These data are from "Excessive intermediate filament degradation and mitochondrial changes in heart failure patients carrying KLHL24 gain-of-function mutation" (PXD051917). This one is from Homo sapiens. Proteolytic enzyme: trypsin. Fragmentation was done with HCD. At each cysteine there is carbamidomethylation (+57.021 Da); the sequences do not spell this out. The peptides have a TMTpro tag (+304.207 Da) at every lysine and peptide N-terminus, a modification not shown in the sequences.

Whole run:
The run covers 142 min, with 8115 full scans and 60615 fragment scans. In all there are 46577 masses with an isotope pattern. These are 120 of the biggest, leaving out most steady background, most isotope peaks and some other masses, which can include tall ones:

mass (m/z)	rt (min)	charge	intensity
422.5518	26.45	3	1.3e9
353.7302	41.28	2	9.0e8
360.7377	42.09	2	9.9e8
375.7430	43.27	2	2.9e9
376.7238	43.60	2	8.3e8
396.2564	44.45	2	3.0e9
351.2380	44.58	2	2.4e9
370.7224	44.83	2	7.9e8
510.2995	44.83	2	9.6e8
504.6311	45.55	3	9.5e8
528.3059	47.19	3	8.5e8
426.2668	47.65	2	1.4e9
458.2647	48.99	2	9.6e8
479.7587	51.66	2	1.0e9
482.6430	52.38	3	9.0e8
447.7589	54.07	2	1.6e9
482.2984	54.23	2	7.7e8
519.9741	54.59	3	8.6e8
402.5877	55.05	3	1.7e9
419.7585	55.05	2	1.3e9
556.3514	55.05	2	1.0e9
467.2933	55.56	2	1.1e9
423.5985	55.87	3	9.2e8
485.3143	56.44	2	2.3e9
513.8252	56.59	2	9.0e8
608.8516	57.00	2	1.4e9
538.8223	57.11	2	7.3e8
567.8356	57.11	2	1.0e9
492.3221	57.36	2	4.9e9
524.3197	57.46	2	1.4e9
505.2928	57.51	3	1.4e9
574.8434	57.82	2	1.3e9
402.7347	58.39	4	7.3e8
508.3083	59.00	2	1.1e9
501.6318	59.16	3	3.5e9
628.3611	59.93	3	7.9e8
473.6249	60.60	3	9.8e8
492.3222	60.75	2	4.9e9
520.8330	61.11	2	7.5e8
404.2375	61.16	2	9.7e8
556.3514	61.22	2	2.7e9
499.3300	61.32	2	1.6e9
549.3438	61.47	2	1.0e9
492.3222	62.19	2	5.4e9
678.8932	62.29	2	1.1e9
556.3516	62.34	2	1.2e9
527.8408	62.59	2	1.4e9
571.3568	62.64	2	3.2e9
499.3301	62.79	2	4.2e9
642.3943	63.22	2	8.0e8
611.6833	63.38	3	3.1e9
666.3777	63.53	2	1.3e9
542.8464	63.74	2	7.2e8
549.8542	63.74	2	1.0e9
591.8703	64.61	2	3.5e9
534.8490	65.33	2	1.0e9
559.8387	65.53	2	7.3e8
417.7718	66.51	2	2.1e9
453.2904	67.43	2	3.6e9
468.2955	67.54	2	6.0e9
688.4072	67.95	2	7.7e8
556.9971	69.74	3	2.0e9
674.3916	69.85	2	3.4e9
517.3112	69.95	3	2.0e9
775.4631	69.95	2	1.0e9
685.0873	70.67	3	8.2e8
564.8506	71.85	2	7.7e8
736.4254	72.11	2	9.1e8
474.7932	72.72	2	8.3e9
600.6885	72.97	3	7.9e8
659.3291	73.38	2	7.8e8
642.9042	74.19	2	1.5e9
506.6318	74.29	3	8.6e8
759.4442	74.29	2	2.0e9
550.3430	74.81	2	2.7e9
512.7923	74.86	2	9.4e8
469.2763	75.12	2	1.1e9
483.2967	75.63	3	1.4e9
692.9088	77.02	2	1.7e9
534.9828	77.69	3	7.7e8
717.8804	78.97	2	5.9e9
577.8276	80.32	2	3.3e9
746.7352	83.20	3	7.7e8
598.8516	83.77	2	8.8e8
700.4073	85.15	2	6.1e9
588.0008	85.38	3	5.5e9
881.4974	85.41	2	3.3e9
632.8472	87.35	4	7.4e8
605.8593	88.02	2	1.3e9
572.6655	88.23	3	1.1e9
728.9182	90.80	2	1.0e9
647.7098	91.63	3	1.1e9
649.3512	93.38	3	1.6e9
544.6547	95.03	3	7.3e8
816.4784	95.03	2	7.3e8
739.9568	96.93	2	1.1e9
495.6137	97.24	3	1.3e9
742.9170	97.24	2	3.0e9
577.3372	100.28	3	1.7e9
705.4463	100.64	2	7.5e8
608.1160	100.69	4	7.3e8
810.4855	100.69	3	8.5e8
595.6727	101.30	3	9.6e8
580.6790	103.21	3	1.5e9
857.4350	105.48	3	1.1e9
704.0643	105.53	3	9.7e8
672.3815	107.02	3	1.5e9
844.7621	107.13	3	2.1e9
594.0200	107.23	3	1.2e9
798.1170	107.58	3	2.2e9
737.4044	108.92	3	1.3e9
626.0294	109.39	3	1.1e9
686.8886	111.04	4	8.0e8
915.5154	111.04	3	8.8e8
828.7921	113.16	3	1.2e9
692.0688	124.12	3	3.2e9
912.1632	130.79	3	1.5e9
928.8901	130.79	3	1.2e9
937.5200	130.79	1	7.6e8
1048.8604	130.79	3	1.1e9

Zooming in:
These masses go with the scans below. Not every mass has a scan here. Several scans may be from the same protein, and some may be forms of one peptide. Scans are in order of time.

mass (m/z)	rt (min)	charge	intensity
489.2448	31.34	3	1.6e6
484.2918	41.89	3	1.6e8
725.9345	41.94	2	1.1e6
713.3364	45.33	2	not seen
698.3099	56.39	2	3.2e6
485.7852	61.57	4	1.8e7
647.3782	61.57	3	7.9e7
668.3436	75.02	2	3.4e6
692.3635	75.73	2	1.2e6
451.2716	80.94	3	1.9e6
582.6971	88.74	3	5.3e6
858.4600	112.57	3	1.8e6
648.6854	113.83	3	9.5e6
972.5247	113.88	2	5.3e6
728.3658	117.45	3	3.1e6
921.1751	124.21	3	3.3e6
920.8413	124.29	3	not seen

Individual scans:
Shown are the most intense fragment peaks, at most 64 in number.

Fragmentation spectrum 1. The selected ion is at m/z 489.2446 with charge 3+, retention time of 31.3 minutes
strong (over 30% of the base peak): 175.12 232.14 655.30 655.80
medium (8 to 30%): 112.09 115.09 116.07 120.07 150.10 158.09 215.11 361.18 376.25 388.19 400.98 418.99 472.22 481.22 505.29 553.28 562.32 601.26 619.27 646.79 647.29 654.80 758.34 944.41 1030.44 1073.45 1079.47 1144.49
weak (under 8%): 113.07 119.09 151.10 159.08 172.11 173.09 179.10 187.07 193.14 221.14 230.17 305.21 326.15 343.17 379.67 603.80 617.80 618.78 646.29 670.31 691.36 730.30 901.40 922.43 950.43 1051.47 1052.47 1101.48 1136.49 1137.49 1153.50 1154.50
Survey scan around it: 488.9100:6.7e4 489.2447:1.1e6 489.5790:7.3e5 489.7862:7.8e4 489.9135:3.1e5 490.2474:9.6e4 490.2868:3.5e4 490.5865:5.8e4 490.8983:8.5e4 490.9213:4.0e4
Putative peptide: AEGEREEEGR
Certainty: very high, 99%
Fragment annotation: 175.12 y1, 232.14 y2, 361.18 y3, 619.27 y5, 388.19 y6^2, 481.22 y8^2, 376.25 b1, 505.29 b2, 562.32 b3, 691.36 b4, 553.28 b7^2, 617.80 b8^2, 158.09 y1-17, 215.11 y2-17, 343.17 y3-18, 472.22 y4-18, 601.26 y5-18, 758.34 y6-17, 379.67 y6-17^2, 944.41 y8-17, 1073.45 y9-17, 159.08 internal EG-28, 187.07 internal EG, 112.09 immonium R-17, 305.21 cleaved tag

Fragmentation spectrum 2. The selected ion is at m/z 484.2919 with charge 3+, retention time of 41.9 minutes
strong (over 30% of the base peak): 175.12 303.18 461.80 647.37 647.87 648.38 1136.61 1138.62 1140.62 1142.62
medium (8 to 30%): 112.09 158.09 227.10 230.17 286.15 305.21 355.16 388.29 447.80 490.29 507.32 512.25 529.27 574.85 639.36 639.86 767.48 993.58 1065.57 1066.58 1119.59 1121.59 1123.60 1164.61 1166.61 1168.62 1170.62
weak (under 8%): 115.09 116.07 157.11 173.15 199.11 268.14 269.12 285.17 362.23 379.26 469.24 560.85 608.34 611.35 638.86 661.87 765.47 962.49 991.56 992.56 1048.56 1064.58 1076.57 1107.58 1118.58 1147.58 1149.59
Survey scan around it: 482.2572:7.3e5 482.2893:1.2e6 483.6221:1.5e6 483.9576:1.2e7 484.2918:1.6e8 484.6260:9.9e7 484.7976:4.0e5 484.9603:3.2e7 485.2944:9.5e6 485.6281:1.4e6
Putative peptide: GQKPEQR
Certainty: very high, 98%
Fragment annotation: 175.12 y1, 303.18 y2, 529.27 y4, 362.23 b1, 490.29 b2, 461.80 b3^2, 574.85 b5^2, 157.11 y1-18, 158.09 y1-17, 285.17 y2-18, 286.15 y2-17, 512.25 y4-17, 355.16 internal PEQ, 112.09 immonium R-17, 305.21 cleaved tag

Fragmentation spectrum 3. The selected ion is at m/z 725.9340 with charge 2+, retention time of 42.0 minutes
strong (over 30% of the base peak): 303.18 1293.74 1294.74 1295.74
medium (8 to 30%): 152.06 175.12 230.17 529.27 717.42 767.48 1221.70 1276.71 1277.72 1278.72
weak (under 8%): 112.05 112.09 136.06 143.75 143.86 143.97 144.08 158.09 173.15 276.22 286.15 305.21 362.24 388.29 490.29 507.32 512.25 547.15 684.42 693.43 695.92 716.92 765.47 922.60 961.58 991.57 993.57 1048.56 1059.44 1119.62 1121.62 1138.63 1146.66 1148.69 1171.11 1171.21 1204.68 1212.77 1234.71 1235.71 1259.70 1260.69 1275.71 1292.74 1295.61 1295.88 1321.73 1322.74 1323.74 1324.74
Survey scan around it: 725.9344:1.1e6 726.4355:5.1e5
Same neutral mass as scan 2, in a different charge state and at about the same time. The peaks in common include that scan's b1, b2, y1, y2 and y4.
Putative peptide: GQKPEQR
Certainty: high, 95%
Fragment annotation: 175.12 y1, 303.18 y2, 529.27 y4, 961.58 y5, 362.24 b1, 490.29 b2, 922.60 b3, 1148.69 b5, 158.09 y1-17, 286.15 y2-17, 512.25 y4-17, 717.42 p-17^2, 112.09 immonium R-17, 305.21 cleaved tag

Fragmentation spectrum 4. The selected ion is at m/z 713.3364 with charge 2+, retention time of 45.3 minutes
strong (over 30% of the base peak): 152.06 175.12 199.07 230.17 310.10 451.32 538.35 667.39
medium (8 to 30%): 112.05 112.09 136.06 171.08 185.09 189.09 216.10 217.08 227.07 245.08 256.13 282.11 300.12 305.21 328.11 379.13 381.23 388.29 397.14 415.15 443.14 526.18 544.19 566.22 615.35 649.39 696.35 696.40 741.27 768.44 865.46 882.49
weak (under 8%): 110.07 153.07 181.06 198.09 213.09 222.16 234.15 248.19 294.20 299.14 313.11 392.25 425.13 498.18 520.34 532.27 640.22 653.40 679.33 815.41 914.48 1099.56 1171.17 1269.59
Putative peptide: no peptide assigned

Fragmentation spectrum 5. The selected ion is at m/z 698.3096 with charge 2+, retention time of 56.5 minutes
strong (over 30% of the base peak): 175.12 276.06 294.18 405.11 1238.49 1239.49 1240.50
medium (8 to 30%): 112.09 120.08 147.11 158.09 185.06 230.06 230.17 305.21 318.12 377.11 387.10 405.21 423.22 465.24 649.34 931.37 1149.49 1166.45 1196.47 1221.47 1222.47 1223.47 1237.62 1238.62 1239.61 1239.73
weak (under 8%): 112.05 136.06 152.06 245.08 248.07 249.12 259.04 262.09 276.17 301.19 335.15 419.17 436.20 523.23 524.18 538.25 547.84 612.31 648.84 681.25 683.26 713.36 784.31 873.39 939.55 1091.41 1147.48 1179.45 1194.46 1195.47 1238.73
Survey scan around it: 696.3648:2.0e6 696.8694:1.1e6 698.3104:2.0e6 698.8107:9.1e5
Putative peptide: CFTCSTCR
Certainty: very high, 99%
Fragment annotation: 175.12 y1, 335.15 y2, 436.20 y3, 523.23 y4, 683.26 y5, 784.31 y6, 931.37 y7, 465.24 b1, 612.31 b2, 713.36 b3, 873.39 b4, 158.09 y1-17, 318.12 y2-17, 419.17 y3-17, 112.09 immonium R-17, 120.08 immonium F, 305.21 cleaved tag

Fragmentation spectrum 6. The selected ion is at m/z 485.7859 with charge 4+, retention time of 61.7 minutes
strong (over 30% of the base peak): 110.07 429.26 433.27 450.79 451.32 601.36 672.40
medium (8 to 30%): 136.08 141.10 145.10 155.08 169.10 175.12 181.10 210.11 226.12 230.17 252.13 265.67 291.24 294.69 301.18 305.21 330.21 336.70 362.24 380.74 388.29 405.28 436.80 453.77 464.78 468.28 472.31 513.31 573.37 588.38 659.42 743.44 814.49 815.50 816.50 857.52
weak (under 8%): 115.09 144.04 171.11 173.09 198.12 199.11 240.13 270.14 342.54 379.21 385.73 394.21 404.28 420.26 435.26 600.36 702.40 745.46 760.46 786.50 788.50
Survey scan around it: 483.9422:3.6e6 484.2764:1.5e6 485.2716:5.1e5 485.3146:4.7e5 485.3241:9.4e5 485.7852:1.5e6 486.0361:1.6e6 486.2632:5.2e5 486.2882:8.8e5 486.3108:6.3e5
Putative peptide: GAPAAATAPAPTAHK
Certainty: very high, 99%
Fragment annotation: 451.32 y1, 588.38 y2, 294.69 y2^2, 659.42 y3, 330.21 y3^2, 760.46 y4, 380.74 y4^2, 857.52 y5, 429.26 y5^2, 464.78 y6^2, 513.31 y7^2, 342.54 y7^3, 362.24 b1, 433.27 b2, 601.36 b4, 672.40 b5, 743.44 b6, 420.26 y5-18^2, 405.28 a2, 573.37 a4, 141.10 internal AP-28, 145.10 internal AT-28, 155.08 internal AT-18, 169.10 internal AP, 171.11 internal PT-28, 173.09 internal AT, 181.10 internal PT-18, 199.11 internal PT, 240.13 internal APA, 252.13 internal TAP-18, 270.14 internal TAP, 110.07 immonium H, 305.21 cleaved tag

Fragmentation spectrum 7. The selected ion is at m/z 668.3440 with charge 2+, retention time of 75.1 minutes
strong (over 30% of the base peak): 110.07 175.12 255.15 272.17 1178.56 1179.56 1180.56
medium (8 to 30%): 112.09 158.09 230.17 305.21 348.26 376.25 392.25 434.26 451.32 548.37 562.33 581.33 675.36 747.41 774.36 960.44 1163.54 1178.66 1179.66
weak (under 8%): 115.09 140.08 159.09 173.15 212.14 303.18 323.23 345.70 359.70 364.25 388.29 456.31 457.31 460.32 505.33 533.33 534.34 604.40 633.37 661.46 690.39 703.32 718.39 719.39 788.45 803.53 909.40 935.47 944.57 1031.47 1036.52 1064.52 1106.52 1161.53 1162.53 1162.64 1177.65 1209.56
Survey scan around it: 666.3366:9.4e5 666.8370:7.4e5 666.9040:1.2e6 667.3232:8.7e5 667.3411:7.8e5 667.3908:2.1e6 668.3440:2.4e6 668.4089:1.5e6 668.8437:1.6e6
Putative peptide: AWAGGMGEPR
Certainty: very high, 99%
Fragment annotation: 175.12 y1, 272.17 y2, 703.32 y7, 774.36 y8, 960.44 y9, 376.25 b1, 562.33 b2, 633.37 b3, 690.39 b4, 747.41 b5, 935.47 b7, 1064.52 b8, 158.09 y1-17, 255.15 y2-17, 348.26 a1, 534.34 a2, 1036.52 a8, 112.09 immonium R-17, 159.09 immonium W, 305.21 cleaved tag

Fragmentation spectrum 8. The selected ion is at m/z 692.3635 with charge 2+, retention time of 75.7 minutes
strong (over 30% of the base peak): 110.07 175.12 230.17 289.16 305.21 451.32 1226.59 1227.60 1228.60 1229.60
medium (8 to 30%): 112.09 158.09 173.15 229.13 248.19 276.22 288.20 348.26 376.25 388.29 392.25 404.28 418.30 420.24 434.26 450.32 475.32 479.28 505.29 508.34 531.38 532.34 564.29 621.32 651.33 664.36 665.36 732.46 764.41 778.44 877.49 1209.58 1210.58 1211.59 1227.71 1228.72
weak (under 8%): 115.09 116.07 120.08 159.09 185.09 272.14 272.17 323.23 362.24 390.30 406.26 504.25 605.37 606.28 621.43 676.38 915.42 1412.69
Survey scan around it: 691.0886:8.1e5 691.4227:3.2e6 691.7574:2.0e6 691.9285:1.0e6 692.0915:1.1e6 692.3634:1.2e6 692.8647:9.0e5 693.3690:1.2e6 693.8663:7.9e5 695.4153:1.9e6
Putative peptide: SSWLSTEGGR
Certainty: moderate, 75%
Fragment annotation: 175.12 y1, 289.16 y3, 606.28 y6, 392.25 b1, 479.28 b2, 665.36 b3, 778.44 b4, 158.09 y1-17, 272.14 y3-17, 112.09 immonium R-17, 159.09 immonium W, 305.21 cleaved tag

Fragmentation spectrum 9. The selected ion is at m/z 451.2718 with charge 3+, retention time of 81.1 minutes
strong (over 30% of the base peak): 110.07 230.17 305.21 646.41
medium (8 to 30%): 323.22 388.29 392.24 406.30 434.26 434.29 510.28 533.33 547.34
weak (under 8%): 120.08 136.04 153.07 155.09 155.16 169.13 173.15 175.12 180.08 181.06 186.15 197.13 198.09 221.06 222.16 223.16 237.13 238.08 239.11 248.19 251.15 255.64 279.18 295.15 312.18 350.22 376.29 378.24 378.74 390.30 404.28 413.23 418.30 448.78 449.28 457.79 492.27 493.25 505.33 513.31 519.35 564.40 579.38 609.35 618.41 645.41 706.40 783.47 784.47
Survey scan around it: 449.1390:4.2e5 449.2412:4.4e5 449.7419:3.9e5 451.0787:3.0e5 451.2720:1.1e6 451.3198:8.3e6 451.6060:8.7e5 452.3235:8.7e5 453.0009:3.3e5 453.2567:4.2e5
Putative peptide: VELPVPTHR
Certainty: very high, 99%
Fragment annotation: 175.12 y1, 312.18 y2, 413.23 y3, 510.28 y4, 255.64 y4^2, 609.35 y5, 706.40 y6, 404.28 b1, 533.33 b2, 646.41 b3, 295.15 y2-17, 492.27 y4-18, 493.25 y4-17, 376.29 a1, 505.33 a2, 618.41 a3, 110.07 immonium H, 305.21 cleaved tag

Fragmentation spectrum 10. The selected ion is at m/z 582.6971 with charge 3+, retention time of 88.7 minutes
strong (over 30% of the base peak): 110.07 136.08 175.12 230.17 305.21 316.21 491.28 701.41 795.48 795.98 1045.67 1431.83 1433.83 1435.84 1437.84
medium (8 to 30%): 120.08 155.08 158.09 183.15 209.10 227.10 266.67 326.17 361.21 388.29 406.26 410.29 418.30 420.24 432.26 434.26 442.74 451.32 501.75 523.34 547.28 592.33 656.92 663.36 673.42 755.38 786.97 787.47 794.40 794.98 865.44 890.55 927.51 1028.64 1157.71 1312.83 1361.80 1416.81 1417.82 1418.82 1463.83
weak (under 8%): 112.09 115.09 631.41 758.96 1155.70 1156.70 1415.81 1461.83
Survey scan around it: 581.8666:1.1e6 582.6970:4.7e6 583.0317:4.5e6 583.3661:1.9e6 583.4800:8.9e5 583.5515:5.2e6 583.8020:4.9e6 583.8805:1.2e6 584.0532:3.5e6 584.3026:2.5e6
Putative peptide: EGLPEPVLRK
Certainty: moderate, 80%
Runners-up: EGLPPEVLRK (very low, 10%)
The order of two neighbouring residues is in doubt.
Fragment annotation, taking the likeliest candidate: 451.32 y1, 410.29 y4^2, 1045.67 y6, 523.34 y6^2, 1312.83 y9, 656.92 y9^2, 434.26 b1, 491.28 b2, 701.41 b4, 927.51 b6, 1028.64 y6-17, 406.26 a1, 673.42 a4, 326.17 internal EPV, 112.09 immonium R-17, 305.21 cleaved tag

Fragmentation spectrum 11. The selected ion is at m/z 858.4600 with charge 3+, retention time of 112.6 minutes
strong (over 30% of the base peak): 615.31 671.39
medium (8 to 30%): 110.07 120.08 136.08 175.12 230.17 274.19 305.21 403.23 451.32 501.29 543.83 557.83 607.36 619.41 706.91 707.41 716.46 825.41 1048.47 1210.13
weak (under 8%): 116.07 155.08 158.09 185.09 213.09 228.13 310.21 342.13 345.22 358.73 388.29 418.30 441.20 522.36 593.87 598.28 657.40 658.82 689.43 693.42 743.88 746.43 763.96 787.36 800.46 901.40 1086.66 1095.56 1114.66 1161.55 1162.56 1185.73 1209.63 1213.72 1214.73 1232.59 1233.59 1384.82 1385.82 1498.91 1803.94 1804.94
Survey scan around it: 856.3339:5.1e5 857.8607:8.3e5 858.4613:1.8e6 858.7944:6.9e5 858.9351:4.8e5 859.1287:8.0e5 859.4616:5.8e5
Putative peptide: LRDQPSLVQAIFNGDPDEVR
Certainty: very high, 99%
Fragment annotation: 175.12 y1, 274.19 y2, 403.23 y3, 615.31 y5, 787.36 y7, 901.40 y8, 1048.47 y9, 1161.55 y10, 1232.59 y11, 418.30 b1, 689.43 b3, 345.22 b3^2, 501.29 b6^2, 1114.66 b7, 557.83 b7^2, 1213.72 b8, 607.36 b8^2, 671.39 b9^2, 706.91 b10^2, 158.09 y1-17, 598.28 y5-17, 800.46 b4-17, 1086.66 a7, 1185.73 a8, 185.09 internal PS, 213.09 internal DP, 228.13 internal VQ, 342.13 internal PDE, 441.20 internal PDEV, 120.08 immonium F, 305.21 cleaved tag, 707.41 b10^2 13C, 1162.56 y10 13C, 1214.73 b8 13C, 1233.59 y11 13C

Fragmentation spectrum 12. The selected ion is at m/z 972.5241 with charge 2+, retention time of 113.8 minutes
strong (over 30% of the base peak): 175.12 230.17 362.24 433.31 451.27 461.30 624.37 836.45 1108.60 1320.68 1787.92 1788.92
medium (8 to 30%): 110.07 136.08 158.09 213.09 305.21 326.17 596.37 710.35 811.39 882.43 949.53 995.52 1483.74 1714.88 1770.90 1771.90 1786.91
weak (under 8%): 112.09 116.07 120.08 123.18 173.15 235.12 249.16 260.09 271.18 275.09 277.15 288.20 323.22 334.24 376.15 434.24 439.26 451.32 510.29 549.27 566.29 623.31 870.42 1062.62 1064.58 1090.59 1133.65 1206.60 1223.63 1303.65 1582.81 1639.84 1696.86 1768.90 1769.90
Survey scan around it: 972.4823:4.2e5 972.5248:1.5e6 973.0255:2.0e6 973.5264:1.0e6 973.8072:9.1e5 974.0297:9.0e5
Putative peptide: GVYPDLLATSGDYLR
Certainty: very high, 99%
Fragment annotation: 175.12 y1, 288.20 y2, 451.27 y3, 566.29 y4, 623.31 y5, 710.35 y6, 811.39 y7, 882.43 y8, 995.52 y9, 1108.60 y10, 1223.63 y11, 1320.68 y12, 1483.74 y13, 1582.81 y14, 362.24 b1, 461.30 b2, 624.37 b3, 836.45 b5, 949.53 b6, 1062.62 b7, 1133.65 b8, 158.09 y1-17, 271.18 y2-17, 434.24 y3-17, 549.27 y4-17, 1090.59 y10-18, 1206.60 y11-17, 1303.65 y12-17, 334.24 a1, 433.31 a2, 596.37 a3, 213.09 internal PD, 249.16 internal YL-28, 260.09 internal SGD, 277.15 internal YL, 326.17 internal PDL, 376.15 internal YPD, 439.26 internal PDLL, 510.29 internal PDLLA, 112.09 immonium R-17, 136.08 immonium Y, 305.21 cleaved tag

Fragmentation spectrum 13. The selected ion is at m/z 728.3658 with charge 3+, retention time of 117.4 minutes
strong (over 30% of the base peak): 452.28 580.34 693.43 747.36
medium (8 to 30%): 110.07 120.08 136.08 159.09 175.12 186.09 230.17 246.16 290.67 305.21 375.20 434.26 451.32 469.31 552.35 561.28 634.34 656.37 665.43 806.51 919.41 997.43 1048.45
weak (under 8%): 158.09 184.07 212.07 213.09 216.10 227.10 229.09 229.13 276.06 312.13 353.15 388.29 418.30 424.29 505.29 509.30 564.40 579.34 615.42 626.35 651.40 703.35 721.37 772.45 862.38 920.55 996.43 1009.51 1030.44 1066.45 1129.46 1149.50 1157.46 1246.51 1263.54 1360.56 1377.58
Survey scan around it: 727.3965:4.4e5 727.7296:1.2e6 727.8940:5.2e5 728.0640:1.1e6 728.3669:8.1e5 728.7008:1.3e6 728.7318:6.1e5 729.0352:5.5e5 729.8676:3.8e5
Putative peptide: FQIINNTEGDWWEAR
Certainty: very high, 99%
Fragment annotation: 175.12 y1, 246.16 y2, 375.20 y3, 561.28 y4, 747.36 y5, 862.38 y6, 919.41 y7, 1048.45 y8, 1149.50 y9, 1263.54 y10, 1377.58 y11, 452.28 b1, 580.34 b2, 693.43 b3, 806.51 b4, 920.55 b5, 158.09 y1-17, 229.13 y2-17, 1030.44 y8-18, 1246.51 y10-17, 1360.56 y11-17, 424.29 a1, 552.35 a2, 665.43 a3, 216.10 internal NT, 229.09 internal NN, 120.08 immonium F, 159.09 immonium W, 305.21 cleaved tag

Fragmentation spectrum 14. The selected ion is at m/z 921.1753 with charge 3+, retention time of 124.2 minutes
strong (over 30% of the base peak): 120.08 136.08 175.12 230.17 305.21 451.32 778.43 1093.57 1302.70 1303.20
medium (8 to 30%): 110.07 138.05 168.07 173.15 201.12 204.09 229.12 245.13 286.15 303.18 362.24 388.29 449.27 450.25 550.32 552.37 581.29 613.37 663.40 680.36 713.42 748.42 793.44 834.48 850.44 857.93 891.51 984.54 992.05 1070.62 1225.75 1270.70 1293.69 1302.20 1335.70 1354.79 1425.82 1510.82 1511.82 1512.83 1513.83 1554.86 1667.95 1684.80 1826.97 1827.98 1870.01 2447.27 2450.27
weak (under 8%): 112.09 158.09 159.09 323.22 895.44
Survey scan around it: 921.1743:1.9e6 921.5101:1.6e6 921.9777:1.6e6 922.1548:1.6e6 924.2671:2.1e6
Putative peptide: GSTLDLSDLEAEKLVMFQR as its M+1 isotope
Certainty: very high, 99%
Fragment annotation: 175.12 y1, 303.18 y2, 450.25 y3, 581.29 y4, 680.36 y5, 793.44 y6, 1225.75 y7, 613.37 y7^2, 1354.79 y8, 1425.82 y9, 713.42 y9^2, 1554.86 y10, 1667.95 y11, 834.48 y11^2, 1870.01 y13, 992.05 y14^2, 362.24 b1, 449.27 b2, 550.32 b3, 663.40 b4, 778.43 b5, 891.51 b6, 1093.57 b8, 1335.70 b10, 984.54 b13^2, 158.09 y1-17, 286.15 y2-17, 201.12 internal LS, 229.12 internal LD, 112.09 immonium R-17, 120.08 immonium F, 305.21 cleaved tag

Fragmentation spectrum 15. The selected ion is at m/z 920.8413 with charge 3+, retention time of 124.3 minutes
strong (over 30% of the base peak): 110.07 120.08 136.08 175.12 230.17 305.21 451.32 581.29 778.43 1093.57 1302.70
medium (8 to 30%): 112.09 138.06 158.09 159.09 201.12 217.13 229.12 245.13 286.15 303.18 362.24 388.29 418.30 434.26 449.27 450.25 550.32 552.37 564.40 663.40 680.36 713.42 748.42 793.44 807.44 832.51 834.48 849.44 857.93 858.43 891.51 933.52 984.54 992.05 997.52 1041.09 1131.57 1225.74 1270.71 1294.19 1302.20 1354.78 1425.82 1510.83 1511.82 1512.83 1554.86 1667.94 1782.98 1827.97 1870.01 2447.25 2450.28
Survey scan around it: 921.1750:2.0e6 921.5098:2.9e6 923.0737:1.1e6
Putative peptide: GSTLDLSDLEAEKLVMFQR
Certainty: very high, 99%
Fragment annotation: 175.12 y1, 303.18 y2, 450.25 y3, 581.29 y4, 680.36 y5, 793.44 y6, 1225.74 y7, 1354.78 y8, 1425.82 y9, 713.42 y9^2, 1554.86 y10, 1667.94 y11, 834.48 y11^2, 1782.98 y12, 1870.01 y13, 992.05 y14^2, 362.24 b1, 449.27 b2, 550.32 b3, 663.40 b4, 778.43 b5, 891.51 b6, 1093.57 b8, 984.54 b13^2, 1041.09 b14^2, 158.09 y1-17, 286.15 y2-17, 201.12 internal LS, 229.12 internal LD, 112.09 immonium R-17, 120.08 immonium F, 305.21 cleaved tag

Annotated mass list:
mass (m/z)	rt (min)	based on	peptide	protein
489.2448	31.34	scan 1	AEGEREEEGR	MAP1A
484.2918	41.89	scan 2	GQKPEQR	H1-10
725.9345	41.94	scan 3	GQKPEQR	H1-10
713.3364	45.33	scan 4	not assigned	-
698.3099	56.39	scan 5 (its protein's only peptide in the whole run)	CFTCSTCR	LMO4 (rests on one peptide)
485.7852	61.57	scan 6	GAPAAATAPAPTAHK	H1-10
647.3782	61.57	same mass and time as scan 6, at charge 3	GAPAAATAPAPTAHK	H1-10
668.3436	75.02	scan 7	AWAGGMGEPR	NAT14
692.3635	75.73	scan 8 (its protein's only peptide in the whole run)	SSWLSTEGGR (uncertain)	RAB11FIP5, if the peptide is right (rests on one peptide)
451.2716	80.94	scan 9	VELPVPTHR	MRPL4
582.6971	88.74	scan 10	EGLPEPVLRK (uncertain)	MRPL4, if the peptide is right
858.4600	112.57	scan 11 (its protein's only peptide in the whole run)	LRDQPSLVQAIFNGDPDEVR	ANKRD28 (rests on one peptide)
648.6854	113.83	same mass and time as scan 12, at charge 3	GVYPDLLATSGDYLR	DCAF7
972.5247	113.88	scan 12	GVYPDLLATSGDYLR	DCAF7
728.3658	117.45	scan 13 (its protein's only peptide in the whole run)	FQIINNTEGDWWEAR	YES1 (rests on one peptide)
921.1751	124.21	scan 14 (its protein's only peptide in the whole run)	GSTLDLSDLEAEKLVMFQR as its M+1 isotope	SCD (rests on one peptide)
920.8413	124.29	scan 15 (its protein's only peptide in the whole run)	GSTLDLSDLEAEKLVMFQR	SCD (rests on one peptide)

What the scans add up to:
- Scans 2, 3 and 6: 2 peptides of Histone H1.10 (H1-10, Q92522). These scans cover residues 129-143 and 164-170 of its 213 residues.